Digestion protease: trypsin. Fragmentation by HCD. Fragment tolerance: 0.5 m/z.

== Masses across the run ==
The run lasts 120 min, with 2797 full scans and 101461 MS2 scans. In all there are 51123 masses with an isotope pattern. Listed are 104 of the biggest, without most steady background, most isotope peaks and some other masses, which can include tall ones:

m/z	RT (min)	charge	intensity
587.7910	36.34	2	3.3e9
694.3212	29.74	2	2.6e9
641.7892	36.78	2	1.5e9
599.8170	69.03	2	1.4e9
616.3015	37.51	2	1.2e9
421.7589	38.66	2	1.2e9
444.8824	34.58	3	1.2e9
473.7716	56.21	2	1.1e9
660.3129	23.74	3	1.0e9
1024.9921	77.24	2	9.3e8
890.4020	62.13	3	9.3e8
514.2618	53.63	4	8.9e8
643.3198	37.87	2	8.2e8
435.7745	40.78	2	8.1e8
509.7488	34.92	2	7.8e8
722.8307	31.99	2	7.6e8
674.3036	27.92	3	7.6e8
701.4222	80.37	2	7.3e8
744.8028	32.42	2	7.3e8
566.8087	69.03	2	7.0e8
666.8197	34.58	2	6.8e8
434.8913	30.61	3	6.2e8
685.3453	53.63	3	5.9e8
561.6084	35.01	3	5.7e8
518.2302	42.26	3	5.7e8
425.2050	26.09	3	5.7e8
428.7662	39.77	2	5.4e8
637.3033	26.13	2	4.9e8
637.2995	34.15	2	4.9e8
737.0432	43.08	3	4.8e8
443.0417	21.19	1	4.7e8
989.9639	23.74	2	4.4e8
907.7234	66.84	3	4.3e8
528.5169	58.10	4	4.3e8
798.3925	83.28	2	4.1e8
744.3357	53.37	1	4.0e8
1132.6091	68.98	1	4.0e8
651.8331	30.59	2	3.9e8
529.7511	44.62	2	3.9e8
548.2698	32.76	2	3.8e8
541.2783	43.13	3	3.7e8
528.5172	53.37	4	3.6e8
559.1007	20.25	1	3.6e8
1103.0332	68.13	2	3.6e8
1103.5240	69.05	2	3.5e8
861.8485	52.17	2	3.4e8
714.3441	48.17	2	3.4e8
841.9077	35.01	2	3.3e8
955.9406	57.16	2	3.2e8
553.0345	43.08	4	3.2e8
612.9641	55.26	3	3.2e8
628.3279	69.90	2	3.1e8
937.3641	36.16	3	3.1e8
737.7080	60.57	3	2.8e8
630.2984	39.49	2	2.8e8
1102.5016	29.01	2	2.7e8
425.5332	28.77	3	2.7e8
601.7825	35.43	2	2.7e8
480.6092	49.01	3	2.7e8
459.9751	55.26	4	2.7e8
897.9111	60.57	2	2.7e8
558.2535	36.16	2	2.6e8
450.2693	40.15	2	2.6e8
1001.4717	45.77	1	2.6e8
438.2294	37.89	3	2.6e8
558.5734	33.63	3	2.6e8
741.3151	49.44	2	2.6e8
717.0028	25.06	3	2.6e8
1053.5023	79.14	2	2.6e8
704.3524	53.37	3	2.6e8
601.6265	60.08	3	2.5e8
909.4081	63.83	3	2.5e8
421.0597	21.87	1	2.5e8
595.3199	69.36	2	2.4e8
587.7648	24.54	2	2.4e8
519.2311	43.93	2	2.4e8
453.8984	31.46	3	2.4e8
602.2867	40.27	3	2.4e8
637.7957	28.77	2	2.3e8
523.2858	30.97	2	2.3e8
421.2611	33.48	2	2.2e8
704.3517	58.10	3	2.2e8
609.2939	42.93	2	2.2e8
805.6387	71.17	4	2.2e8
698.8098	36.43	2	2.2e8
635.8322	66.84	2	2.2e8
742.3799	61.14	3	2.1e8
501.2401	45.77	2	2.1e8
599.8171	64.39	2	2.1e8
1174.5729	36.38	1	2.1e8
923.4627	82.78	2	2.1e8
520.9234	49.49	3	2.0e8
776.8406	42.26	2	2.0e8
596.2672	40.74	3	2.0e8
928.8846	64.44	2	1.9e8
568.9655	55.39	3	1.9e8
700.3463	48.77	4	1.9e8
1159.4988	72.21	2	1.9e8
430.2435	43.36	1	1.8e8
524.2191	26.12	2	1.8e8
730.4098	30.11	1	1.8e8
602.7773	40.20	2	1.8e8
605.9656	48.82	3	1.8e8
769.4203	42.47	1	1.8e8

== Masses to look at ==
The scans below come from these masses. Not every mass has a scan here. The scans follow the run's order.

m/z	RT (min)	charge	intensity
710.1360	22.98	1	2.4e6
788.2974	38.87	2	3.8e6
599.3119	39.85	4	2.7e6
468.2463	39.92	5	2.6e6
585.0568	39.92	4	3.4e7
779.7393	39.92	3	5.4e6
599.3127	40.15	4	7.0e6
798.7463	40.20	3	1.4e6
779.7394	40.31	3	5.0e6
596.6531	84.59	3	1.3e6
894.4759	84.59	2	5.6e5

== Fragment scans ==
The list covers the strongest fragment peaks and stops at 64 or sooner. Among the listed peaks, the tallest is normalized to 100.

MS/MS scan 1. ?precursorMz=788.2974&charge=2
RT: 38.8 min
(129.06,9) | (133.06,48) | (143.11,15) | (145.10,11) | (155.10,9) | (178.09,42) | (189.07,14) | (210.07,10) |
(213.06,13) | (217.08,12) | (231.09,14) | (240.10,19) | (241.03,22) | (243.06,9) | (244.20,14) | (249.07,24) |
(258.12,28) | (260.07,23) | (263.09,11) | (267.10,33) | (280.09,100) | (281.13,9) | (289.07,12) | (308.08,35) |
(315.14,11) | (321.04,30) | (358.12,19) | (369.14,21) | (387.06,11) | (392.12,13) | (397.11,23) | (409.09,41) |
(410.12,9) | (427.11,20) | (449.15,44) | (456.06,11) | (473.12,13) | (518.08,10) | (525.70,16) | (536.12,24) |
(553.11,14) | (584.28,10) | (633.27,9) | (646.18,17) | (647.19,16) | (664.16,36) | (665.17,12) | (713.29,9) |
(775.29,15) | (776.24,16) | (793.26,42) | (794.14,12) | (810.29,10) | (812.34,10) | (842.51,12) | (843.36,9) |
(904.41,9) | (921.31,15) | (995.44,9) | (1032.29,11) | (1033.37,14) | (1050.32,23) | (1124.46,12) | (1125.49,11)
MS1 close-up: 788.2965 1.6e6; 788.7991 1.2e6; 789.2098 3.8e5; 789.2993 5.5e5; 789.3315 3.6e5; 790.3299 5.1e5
Explained peaks:
267.10,y2 +FT
427.11,y3 +C(cam)
321.04,b2 +C(cam)C(cam)
449.15,b3 +Q
536.12,b4 +S
664.16,b5 +Q
793.26,b6 +E
921.31,b7 +Q
1050.32,b8 +E
249.07,y2-H2O
409.09,y3-H2O
518.08,b4-H2O
646.18,b5-H2O
775.29,b6-H2O
776.24,b6-NH3
1032.29,b8-H2O
1033.37,b8-NH3
133.06,a1
410.12,y3-H2O 13C
665.17,b5 13C
794.14,b6 13C
What it could be:
1. C(cam)C(cam)QSQEQEVC(cam)FT - confident, 99%

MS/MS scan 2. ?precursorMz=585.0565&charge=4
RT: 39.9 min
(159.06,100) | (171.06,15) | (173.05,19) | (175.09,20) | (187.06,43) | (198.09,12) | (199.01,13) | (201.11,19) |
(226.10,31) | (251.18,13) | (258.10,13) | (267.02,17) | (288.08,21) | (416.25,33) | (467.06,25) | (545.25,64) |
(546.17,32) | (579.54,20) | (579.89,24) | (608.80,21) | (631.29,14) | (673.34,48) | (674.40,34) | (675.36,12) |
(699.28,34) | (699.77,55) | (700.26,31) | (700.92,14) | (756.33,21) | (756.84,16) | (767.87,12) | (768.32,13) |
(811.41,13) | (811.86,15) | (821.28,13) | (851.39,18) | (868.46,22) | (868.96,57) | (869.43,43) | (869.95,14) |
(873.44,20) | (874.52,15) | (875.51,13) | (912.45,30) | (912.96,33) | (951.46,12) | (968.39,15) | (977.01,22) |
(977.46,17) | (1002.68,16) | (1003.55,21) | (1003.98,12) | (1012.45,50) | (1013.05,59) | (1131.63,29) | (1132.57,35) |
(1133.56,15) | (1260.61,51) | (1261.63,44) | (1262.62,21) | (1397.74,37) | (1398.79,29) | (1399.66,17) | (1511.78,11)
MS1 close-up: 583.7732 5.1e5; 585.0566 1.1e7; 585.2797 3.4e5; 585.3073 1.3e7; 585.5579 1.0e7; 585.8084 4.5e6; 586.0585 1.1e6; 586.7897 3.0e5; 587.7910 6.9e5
Explained peaks:
175.09,y1 +R
288.08,y2 +L
416.25,y3 +Q
545.25,y4 +E
673.34,y5 +K
873.44,y7 +SL
1002.68,y8 +E
1131.63,y9 +E
1260.61,y10 +E
631.29,y10 2+
1397.74,y11 +H
699.77,y11 2+
756.33,y12 2+ +L
868.46,y14 2+ +PQ
579.54,y14 3+
912.45,y15 2+ +S
1012.45,y17 2+ +AE
258.10,b5 2+
198.09,b2-H2O
199.01,b2-NH3
811.41,y13-NH3 2+ or y13-H2O 2+
874.52,y7 13C
1261.63,y10 13C
1398.79,y11 13C
What it could be:
1. KSVAESPQLHEEESLKEQLR - confident, 99%

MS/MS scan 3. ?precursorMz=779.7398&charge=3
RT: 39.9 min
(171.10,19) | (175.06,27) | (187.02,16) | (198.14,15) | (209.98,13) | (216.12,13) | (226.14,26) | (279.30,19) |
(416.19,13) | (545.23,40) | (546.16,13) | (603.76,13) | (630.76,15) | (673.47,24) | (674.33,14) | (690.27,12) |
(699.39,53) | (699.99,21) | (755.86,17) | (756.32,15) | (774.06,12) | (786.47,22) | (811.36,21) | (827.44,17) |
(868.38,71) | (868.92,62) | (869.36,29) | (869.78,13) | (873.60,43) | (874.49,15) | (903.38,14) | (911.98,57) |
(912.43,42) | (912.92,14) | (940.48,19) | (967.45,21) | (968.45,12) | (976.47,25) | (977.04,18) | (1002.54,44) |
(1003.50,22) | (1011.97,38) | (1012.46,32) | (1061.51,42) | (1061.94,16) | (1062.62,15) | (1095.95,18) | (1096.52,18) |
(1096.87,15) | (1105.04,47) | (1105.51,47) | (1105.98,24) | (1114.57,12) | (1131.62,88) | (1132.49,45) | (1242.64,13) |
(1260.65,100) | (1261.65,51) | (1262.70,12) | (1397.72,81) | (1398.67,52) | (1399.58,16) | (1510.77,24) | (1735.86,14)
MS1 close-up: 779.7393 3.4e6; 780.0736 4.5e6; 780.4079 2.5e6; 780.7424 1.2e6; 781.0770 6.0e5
The same neutral mass as scan 2, at another charge and at about the same time. The peaks in common include that scan's y8, y9, y10, y11, y12 2+, y14 2+, y15 2+ and y17 2+.
Explained peaks:
175.06,y1 +R
416.19,y3 +QL
545.23,y4 +E
673.47,y5 +K
786.47,y6 +L
873.60,y7 +S
1002.54,y8 +E
1131.62,y9 +E
1260.65,y10 +E
630.76,y10 2+
1397.72,y11 +H
1510.77,y12 +L
755.86,y12 2+
1735.86,y14 +PQ
868.38,y14 2+
911.98,y15 2+ +S
976.47,y16 2+ +E
1011.97,y17 2+ +A
1061.51,y18 2+ +V
1105.51,y19 2+ +S
216.12,b2 +KS
827.44,b8
940.48,b9 +L
603.76,b11 2+ +HE
1114.57,y9-NH3
1242.64,y10-H2O
967.45,y16-H2O 2+
198.14,b2-H2O
699.39,b7 or y11 2+
1096.52,y19-NH3 2+ or y19-H2O 2+
774.06,prec-H2O 3+
546.16,y4 13C
874.49,y7 13C
1003.50,y8 13C
1132.49,y9 13C
1261.65,y10 13C
1398.67,y11 13C
What it could be:
1. KSVAESPQLHEEESLKEQLR - confident, 99%

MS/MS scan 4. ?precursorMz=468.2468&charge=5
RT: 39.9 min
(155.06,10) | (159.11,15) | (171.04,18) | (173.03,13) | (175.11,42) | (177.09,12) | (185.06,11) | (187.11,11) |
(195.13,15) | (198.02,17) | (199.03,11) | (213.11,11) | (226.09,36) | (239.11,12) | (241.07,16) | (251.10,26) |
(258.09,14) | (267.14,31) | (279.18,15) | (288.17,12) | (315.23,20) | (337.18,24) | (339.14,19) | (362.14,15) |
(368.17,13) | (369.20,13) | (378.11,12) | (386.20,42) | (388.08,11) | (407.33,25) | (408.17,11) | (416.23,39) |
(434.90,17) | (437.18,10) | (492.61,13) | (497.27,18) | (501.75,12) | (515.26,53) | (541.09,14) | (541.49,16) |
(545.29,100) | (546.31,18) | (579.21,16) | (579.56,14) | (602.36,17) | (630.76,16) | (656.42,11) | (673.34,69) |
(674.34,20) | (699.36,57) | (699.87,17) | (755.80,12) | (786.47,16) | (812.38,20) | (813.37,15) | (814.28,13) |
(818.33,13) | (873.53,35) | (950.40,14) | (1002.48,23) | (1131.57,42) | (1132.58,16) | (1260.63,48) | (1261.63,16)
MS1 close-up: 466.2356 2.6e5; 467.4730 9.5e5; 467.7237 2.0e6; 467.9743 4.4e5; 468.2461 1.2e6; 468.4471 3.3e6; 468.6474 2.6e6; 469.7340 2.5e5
Same neutral mass as scan 3, at another charge and at about the same time. Recurring here: scan 3's y5, y6, y7, y8, y9, y10, y10 2+ and y12 2+.
Explained peaks:
175.11,y1 +R
288.17,y2 +L
416.23,y3 +Q
545.29,y4 +E
673.34,y5 +K
337.18,y5 2+
786.47,y6 +L
873.53,y7 +S
1002.48,y8 +E
501.75,y8 2+
1131.57,y9 +E
1260.63,y10 +E
630.76,y10 2+
755.80,y12 2+ +LH
579.56,y14 3+ +PQ
315.23,b3 +KSV
386.20,b4 +A
515.26,b5 +E
258.09,b5 2+
602.36,b6 +S
198.02,b2-H2O
368.17,b4-H2O
369.20,b4-NH3
497.27,b5-H2O
699.36,b7 or y11 2+
546.31,y4 13C
674.34,y5 13C
1132.58,y9 13C
1261.63,y10 13C
What it could be:
1. KSVAESPQLHEEESLKEQLR - confident, 99%

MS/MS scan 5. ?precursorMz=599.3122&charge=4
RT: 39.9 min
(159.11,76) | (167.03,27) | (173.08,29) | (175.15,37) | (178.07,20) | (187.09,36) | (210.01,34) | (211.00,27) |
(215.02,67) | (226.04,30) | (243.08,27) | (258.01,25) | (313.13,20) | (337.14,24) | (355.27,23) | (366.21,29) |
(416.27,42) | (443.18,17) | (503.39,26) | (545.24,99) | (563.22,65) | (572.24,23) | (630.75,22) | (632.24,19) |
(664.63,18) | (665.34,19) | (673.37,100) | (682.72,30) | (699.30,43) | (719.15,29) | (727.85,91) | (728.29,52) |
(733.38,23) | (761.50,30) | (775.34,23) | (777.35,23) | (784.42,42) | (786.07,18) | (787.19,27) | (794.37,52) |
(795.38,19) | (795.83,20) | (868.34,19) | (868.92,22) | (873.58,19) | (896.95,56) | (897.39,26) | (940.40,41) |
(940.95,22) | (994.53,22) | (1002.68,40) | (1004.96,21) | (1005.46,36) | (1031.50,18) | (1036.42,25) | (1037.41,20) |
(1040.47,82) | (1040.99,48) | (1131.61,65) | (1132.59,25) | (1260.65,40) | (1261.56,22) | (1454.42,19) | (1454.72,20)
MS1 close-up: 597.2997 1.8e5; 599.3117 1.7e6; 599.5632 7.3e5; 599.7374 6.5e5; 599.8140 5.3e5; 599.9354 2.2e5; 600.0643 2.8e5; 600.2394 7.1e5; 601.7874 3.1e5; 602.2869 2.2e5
Against scan 4, the neutral mass is about 57.02 Da heavier. Recurring here: that scan's y4, y5, y5 2+, y7, y8, y9, y10 and y10 2+. Shifted by that mass, divided by the ion's charge: scan 4's y12 2+ to 784.42.
Explained peaks:
175.15,y1 +R
416.27,y3 +QL
545.24,y4 +E
673.37,y5 +K
337.14,y5 2+
873.58,y7 +SL
1002.68,y8 +E
1131.61,y9 +E
1260.65,y10 +E
630.75,y10 2+
1454.72,y11 +H(cam)
727.85,y11 2+
784.42,y12 2+ +L
896.95,y14 2+ +PQ
940.95,y15 2+ +S
1005.46,y16 2+ +E
1040.47,y17 2+ +A
699.30,b7
632.24,b11 2+
761.50,b13 2+ +EE
1031.50,y17-H2O 2+
795.83,b14-H2O 2+
1132.59,y9 13C
1261.56,y10 13C
What it could be:
1. KSVAESPQLH(cam)EEESLKEQLR - leaning, 65%
2. (cam)-KSVAESPQLHEEESLKEQLR - doubtful, 15%
Localization is not certain.

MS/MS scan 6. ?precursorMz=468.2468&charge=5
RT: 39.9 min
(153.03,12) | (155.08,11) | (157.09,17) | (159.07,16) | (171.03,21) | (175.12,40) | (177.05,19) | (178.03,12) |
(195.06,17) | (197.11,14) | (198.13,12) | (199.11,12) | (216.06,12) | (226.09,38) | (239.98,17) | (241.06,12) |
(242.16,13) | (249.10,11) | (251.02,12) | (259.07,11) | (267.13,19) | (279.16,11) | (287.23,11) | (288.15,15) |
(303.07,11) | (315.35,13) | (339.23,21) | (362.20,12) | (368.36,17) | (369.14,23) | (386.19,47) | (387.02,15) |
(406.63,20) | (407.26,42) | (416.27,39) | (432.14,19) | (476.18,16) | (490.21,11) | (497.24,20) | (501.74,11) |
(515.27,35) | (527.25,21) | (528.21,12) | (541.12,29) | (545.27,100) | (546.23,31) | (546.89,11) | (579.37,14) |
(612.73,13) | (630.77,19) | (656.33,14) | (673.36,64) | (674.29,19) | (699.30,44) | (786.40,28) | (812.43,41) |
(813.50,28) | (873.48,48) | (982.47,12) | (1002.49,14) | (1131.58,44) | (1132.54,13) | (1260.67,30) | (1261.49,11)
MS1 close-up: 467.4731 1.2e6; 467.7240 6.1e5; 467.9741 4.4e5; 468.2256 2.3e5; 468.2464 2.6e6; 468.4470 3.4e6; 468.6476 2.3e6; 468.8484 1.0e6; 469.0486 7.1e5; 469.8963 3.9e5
Same precursor as scan 4 and at about the same time. The peaks in common include scan 4's y5, y6, y7, y8, y8 2+, y9, y10 and y10 2+.
Explained peaks:
175.12,y1 +R
288.15,y2 +L
416.27,y3 +Q
545.27,y4 +E
673.36,y5 +K
786.40,y6 +L
873.48,y7 +S
1002.49,y8 +E
501.74,y8 2+
1131.58,y9 +E
1260.67,y10 +E
630.77,y10 2+
216.06,b2 +KS
386.19,b4 +VA
515.27,b5 +E
157.09,y1-H2O
527.25,y4-H2O
656.33,y5-NH3
369.14,b4-NH3
497.24,b5-H2O
287.23,a3
699.30,b7 or y11 2+
387.02,b4 13C
546.23,y4 13C
674.29,y5 13C
1132.54,y9 13C
1261.49,y10 13C
What it could be:
1. KSVAESPQLHEEESLKEQLR - confident, 99%

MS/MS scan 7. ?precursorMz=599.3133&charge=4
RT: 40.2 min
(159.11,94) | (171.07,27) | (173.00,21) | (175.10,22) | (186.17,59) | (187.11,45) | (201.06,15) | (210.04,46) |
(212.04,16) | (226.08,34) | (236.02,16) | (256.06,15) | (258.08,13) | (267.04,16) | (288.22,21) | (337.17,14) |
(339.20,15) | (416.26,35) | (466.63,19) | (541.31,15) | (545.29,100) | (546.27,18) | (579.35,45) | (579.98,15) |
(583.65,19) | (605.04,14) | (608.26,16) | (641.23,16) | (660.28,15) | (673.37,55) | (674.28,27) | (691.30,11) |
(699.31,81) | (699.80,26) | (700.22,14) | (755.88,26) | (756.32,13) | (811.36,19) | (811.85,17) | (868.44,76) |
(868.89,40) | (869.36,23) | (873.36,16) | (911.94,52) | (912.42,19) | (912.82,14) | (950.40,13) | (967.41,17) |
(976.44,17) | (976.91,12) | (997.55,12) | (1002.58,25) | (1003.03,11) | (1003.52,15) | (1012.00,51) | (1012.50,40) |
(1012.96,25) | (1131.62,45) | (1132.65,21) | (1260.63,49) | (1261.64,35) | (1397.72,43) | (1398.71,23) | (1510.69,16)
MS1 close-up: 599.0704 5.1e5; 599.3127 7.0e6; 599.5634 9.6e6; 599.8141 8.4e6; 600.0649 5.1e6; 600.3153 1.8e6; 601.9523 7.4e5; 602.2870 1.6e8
Explained peaks:
175.10,y1 +R
288.22,y2 +L
416.26,y3 +Q
545.29,y4 +E
673.37,y5 +K
337.17,y5 2+
873.36,y7 +SL
1002.58,y8 +E
1131.62,y9 +E
1260.63,y10 +E
1397.72,y11 +H
699.31,y11 2+
466.63,y11 3+
1510.69,y12 +L
755.88,y12 2+
868.44,y14 2+ +PQ
579.35,y14 3+
911.94,y15 2+ +S
608.26,y15 3+
976.44,y16 2+ +E
1012.00,y17 2+ +A
997.55,b9
1003.03,y17-H2O 2+
256.06,b2-NH3
641.23,b6-H2O
546.27,y4 13C
674.28,y5 13C
1132.65,y9 13C
1261.64,y10 13C
1398.71,y11 13C
What it could be:
1. K(cam)SVAESPQLHEEESLKEQLR - tentative, 40%
2. (cam)-KSVAESPQLHEEESLKEQLR - doubtful, 30%
Localization is not certain.

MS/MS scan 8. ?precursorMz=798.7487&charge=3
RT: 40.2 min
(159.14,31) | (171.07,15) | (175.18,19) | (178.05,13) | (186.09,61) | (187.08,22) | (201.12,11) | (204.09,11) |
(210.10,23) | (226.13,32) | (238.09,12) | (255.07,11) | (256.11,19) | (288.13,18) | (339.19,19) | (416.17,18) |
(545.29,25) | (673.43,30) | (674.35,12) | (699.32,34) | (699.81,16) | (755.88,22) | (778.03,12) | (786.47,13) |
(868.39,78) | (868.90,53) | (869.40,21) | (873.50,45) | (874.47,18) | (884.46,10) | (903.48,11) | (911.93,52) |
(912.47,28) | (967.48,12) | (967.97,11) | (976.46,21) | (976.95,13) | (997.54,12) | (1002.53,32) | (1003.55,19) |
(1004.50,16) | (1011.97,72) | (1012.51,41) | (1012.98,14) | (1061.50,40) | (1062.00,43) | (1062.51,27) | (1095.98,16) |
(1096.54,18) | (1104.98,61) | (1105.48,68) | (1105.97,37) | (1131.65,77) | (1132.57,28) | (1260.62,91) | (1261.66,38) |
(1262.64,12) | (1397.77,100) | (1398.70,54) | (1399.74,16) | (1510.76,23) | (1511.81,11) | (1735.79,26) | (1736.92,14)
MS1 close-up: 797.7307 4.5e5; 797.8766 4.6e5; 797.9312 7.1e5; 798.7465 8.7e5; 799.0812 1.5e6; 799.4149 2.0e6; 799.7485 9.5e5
Explained peaks:
175.18,y1 +R
288.13,y2 +L
545.29,y4 +EQ
673.43,y5 +K
786.47,y6 +L
873.50,y7 +S
1002.53,y8 +E
1131.65,y9 +E
1260.62,y10 +E
1397.77,y11 +H
699.32,y11 2+
1510.76,y12 +L
755.88,y12 2+
1735.79,y14 +PQ
868.39,y14 2+
911.93,y15 2+ +S
976.46,y16 2+ +E
1011.97,y17 2+ +A
1062.00,y18 2+ +V
1105.48,y19 2+ +S
884.46,b8
997.54,b9 +L
967.48,y16-H2O 2+
255.07,b2-H2O
256.11,b2-NH3
1096.54,y19-NH3 2+ or y19-H2O 2+
674.35,y5 13C
874.47,y7 13C
1003.55,y8 13C
1132.57,y9 13C
1261.66,y10 13C
1398.70,y11 13C
1511.81,y12 13C
1736.92,y14 13C
What it could be:
1. K(cam)SVAESPQLHEEESLKEQLR - tentative, 45%
2. (cam)-KSVAESPQLHEEESLKEQLR - tentative, 40%
Localization is not certain.

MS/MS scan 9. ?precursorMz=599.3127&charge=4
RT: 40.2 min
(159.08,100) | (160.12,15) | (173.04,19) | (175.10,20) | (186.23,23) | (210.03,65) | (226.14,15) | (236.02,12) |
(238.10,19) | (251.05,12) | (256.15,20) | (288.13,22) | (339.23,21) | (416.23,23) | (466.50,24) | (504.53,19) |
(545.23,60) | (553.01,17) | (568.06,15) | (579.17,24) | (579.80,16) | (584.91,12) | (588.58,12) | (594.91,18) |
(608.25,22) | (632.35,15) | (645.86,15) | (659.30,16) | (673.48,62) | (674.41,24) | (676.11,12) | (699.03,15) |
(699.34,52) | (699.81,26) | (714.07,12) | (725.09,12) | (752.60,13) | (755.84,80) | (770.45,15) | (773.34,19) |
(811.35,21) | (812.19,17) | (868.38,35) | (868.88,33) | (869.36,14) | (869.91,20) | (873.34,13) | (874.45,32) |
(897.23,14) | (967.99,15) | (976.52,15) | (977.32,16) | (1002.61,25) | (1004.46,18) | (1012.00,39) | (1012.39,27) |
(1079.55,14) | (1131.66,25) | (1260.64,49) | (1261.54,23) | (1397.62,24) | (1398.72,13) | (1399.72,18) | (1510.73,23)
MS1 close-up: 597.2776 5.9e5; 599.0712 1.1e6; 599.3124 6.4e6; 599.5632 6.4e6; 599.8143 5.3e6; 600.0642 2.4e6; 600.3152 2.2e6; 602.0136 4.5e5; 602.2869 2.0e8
Explained peaks:
175.10,y1 +R
288.13,y2 +L
416.23,y3 +Q
545.23,y4 +E
673.48,y5 +K
873.34,y7 +SL
1002.61,y8 +E
1131.66,y9 +E
1260.64,y10 +E
1397.62,y11 +H
699.34,y11 2+
1510.73,y12 +L
755.84,y12 2+
504.53,y12 3+
868.38,y14 2+ +PQ
976.52,y16 2+ +ES
1012.00,y17 2+ +A
659.30,b6
568.06,b10 2+
632.35,b11 2+ +E
256.15,b2-NH3
594.91,prec-H2O 4+
674.41,y5 13C
1261.54,y10 13C
1398.72,y11 13C
What it could be:
1. K(cam)SVAESPQLHEEESLKEQLR - tentative, 45%
2. (cam)-KSVAESPQLHEEESLKEQLR - doubtful, 25%
Localization is not certain.

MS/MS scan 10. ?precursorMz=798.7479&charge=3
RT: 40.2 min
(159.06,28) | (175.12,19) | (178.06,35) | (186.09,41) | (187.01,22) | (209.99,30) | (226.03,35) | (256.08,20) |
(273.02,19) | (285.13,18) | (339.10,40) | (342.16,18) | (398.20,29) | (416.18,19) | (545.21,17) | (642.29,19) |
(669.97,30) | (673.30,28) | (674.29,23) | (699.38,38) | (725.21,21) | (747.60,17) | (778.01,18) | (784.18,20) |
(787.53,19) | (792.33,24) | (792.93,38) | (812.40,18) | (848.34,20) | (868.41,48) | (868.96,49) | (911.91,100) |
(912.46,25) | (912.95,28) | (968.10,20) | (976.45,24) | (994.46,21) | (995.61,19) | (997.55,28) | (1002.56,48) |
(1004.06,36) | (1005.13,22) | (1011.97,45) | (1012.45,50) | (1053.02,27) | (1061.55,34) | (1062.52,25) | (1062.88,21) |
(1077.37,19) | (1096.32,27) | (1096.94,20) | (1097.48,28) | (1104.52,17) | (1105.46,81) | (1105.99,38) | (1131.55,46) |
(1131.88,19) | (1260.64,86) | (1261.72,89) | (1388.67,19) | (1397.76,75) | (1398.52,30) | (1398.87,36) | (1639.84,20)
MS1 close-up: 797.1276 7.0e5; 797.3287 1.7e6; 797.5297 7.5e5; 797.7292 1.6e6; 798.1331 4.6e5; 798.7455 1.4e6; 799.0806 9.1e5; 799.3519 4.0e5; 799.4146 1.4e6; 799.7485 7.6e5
Compared with scan 4, the neutral mass is about 57.02 Da heavier. Recurring here: scan 4's y1, y3, y4, y5, y8, y9 and y10.
Explained peaks:
175.12,y1 +R
416.18,y3 +QL
545.21,y4 +E
673.30,y5 +K
1002.56,y8 +ESL
1131.55,y9 +E
1260.64,y10 +E
1397.76,y11 +H
699.38,y11 2+
868.41,y14 2+ +PQL
911.91,y15 2+ +S
976.45,y16 2+ +E
1012.45,y17 2+ +A
1061.55,y18 2+ +V
1105.46,y19 2+ +S
273.02,b2 +K(cam)S
997.55,b9
398.20,y3-H2O
256.08,b2-NH3
642.29,b6-NH3
792.93,prec-H2O 3+
What it could be:
1. K(cam)SVAESPQLHEEESLKEQLR - tentative, 55%
2. (cam)-KSVAESPQLHEEESLKEQLR - doubtful, 35%
Localization is not certain.

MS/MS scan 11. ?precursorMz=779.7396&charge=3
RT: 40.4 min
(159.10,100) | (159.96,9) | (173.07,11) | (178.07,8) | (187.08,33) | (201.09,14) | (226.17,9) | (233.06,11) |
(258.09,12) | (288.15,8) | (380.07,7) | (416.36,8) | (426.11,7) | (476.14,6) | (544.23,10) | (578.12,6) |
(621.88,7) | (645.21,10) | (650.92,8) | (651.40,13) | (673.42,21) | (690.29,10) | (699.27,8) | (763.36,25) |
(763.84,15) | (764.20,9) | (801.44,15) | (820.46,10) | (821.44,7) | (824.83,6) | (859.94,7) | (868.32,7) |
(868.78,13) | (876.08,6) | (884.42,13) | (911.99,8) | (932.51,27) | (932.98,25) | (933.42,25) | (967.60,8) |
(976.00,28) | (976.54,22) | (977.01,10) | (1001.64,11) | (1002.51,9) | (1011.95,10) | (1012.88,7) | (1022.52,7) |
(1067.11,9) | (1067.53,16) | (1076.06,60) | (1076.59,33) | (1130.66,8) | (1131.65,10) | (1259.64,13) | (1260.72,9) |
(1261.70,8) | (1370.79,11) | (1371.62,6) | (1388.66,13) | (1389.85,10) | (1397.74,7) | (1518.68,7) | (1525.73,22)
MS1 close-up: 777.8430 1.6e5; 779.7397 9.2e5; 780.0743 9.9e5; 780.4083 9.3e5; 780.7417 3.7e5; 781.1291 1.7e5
Explained peaks: -
What it could be: none found

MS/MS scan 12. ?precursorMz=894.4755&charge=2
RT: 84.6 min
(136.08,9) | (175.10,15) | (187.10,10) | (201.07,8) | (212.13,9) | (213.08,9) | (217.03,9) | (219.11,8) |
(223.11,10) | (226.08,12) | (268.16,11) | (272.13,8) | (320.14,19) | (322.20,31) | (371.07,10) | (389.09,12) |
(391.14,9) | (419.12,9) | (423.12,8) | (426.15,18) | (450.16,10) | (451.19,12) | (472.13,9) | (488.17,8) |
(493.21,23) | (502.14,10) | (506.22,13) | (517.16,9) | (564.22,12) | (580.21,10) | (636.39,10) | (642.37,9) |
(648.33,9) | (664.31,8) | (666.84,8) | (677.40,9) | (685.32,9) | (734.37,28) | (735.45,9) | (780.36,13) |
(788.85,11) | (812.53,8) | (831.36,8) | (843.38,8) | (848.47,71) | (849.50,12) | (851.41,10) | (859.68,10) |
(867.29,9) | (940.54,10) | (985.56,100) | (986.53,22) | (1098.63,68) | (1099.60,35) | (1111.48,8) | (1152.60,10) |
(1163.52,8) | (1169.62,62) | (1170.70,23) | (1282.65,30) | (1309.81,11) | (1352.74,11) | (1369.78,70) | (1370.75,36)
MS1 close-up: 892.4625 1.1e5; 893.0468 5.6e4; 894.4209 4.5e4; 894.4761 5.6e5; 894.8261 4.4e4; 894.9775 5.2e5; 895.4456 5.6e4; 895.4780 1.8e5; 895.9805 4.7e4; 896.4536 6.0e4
Explained peaks:
175.10,y1 +R
322.20,y2 +F
451.19,y3 +E
564.22,y4 +L
677.40,y5 +L
734.37,y6 +G
848.47,y7 +N
985.56,y8 +H
493.21,y8 2+
1098.63,y9 +L
1169.62,y10 +A
1282.65,y11 +L
1369.78,y12 +S
685.32,y12 2+
320.14,b3 +GDF
419.12,b4 +V
506.22,b5 +S
940.54,b9
1111.48,b11 +NG
1152.60,y10-NH3
1352.74,y12-NH3
488.17,b5-H2O
391.14,a4
735.45,y6 13C
849.50,y7 13C
986.53,y8 13C
1099.60,y9 13C
1170.70,y10 13C
1370.75,y12 13C
What it could be:
1. GDFVSLALHNGLLEFR - confident, 99%

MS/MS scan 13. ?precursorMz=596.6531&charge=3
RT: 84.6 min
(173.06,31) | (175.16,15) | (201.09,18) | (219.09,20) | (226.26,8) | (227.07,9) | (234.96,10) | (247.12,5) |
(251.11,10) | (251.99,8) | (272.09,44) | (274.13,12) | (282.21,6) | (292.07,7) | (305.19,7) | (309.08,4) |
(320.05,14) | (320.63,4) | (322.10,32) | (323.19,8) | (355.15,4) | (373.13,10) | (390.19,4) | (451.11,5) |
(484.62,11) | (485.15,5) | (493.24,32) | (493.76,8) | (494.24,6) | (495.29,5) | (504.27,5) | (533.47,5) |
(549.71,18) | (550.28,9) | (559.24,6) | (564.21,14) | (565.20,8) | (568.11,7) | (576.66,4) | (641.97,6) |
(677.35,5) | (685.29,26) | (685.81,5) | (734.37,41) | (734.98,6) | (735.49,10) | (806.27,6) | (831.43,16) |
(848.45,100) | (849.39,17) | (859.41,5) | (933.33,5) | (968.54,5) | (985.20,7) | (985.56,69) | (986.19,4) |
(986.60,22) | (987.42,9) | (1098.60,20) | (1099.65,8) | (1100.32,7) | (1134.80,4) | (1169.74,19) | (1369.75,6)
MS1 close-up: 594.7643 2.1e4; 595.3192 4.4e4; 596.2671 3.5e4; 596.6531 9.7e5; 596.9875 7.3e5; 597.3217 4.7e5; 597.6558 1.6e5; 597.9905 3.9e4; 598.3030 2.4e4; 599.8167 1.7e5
Same neutral mass as scan 12, at another charge and at about the same time. The peaks in common include scan 12's y6, y7, y8, y8 2+, y9, y10, y12 and y12 2+.
Explained peaks:
175.16,y1 +R
322.10,y2 +F
451.11,y3 +E
226.26,y3 2+
564.21,y4 +L
677.35,y5 +L
734.37,y6 +G
848.45,y7 +N
985.56,y8 +H
493.24,y8 2+
1098.60,y9 +L
549.71,y9 2+
1169.74,y10 +A
641.97,y11 2+ +L
1369.75,y12 +S
685.29,y12 2+
734.98,y13 2+ +V
173.06,b2 +GD
320.05,b3 +F
305.19,y2-NH3
831.43,y7-NH3
968.54,y8-NH3
292.07,a3
849.39,y7 13C
1099.65,y9 13C
What it could be:
1. GDFVSLALHNGLLEFR - confident, 99%

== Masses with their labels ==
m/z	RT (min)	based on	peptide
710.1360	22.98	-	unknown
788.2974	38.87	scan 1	C(cam)C(cam)QSQEQEVC(cam)FT
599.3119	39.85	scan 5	KSVAESPQLH(cam)EEESLKEQLR (uncertain)
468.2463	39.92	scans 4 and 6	KSVAESPQLHEEESLKEQLR
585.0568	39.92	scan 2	KSVAESPQLHEEESLKEQLR
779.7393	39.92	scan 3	KSVAESPQLHEEESLKEQLR
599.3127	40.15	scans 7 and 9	K(cam)SVAESPQLHEEESLKEQLR (only a guess)
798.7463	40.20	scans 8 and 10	K(cam)SVAESPQLHEEESLKEQLR (site uncertain)
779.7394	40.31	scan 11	unknown
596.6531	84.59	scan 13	GDFVSLALHNGLLEFR
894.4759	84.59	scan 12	GDFVSLALHNGLLEFR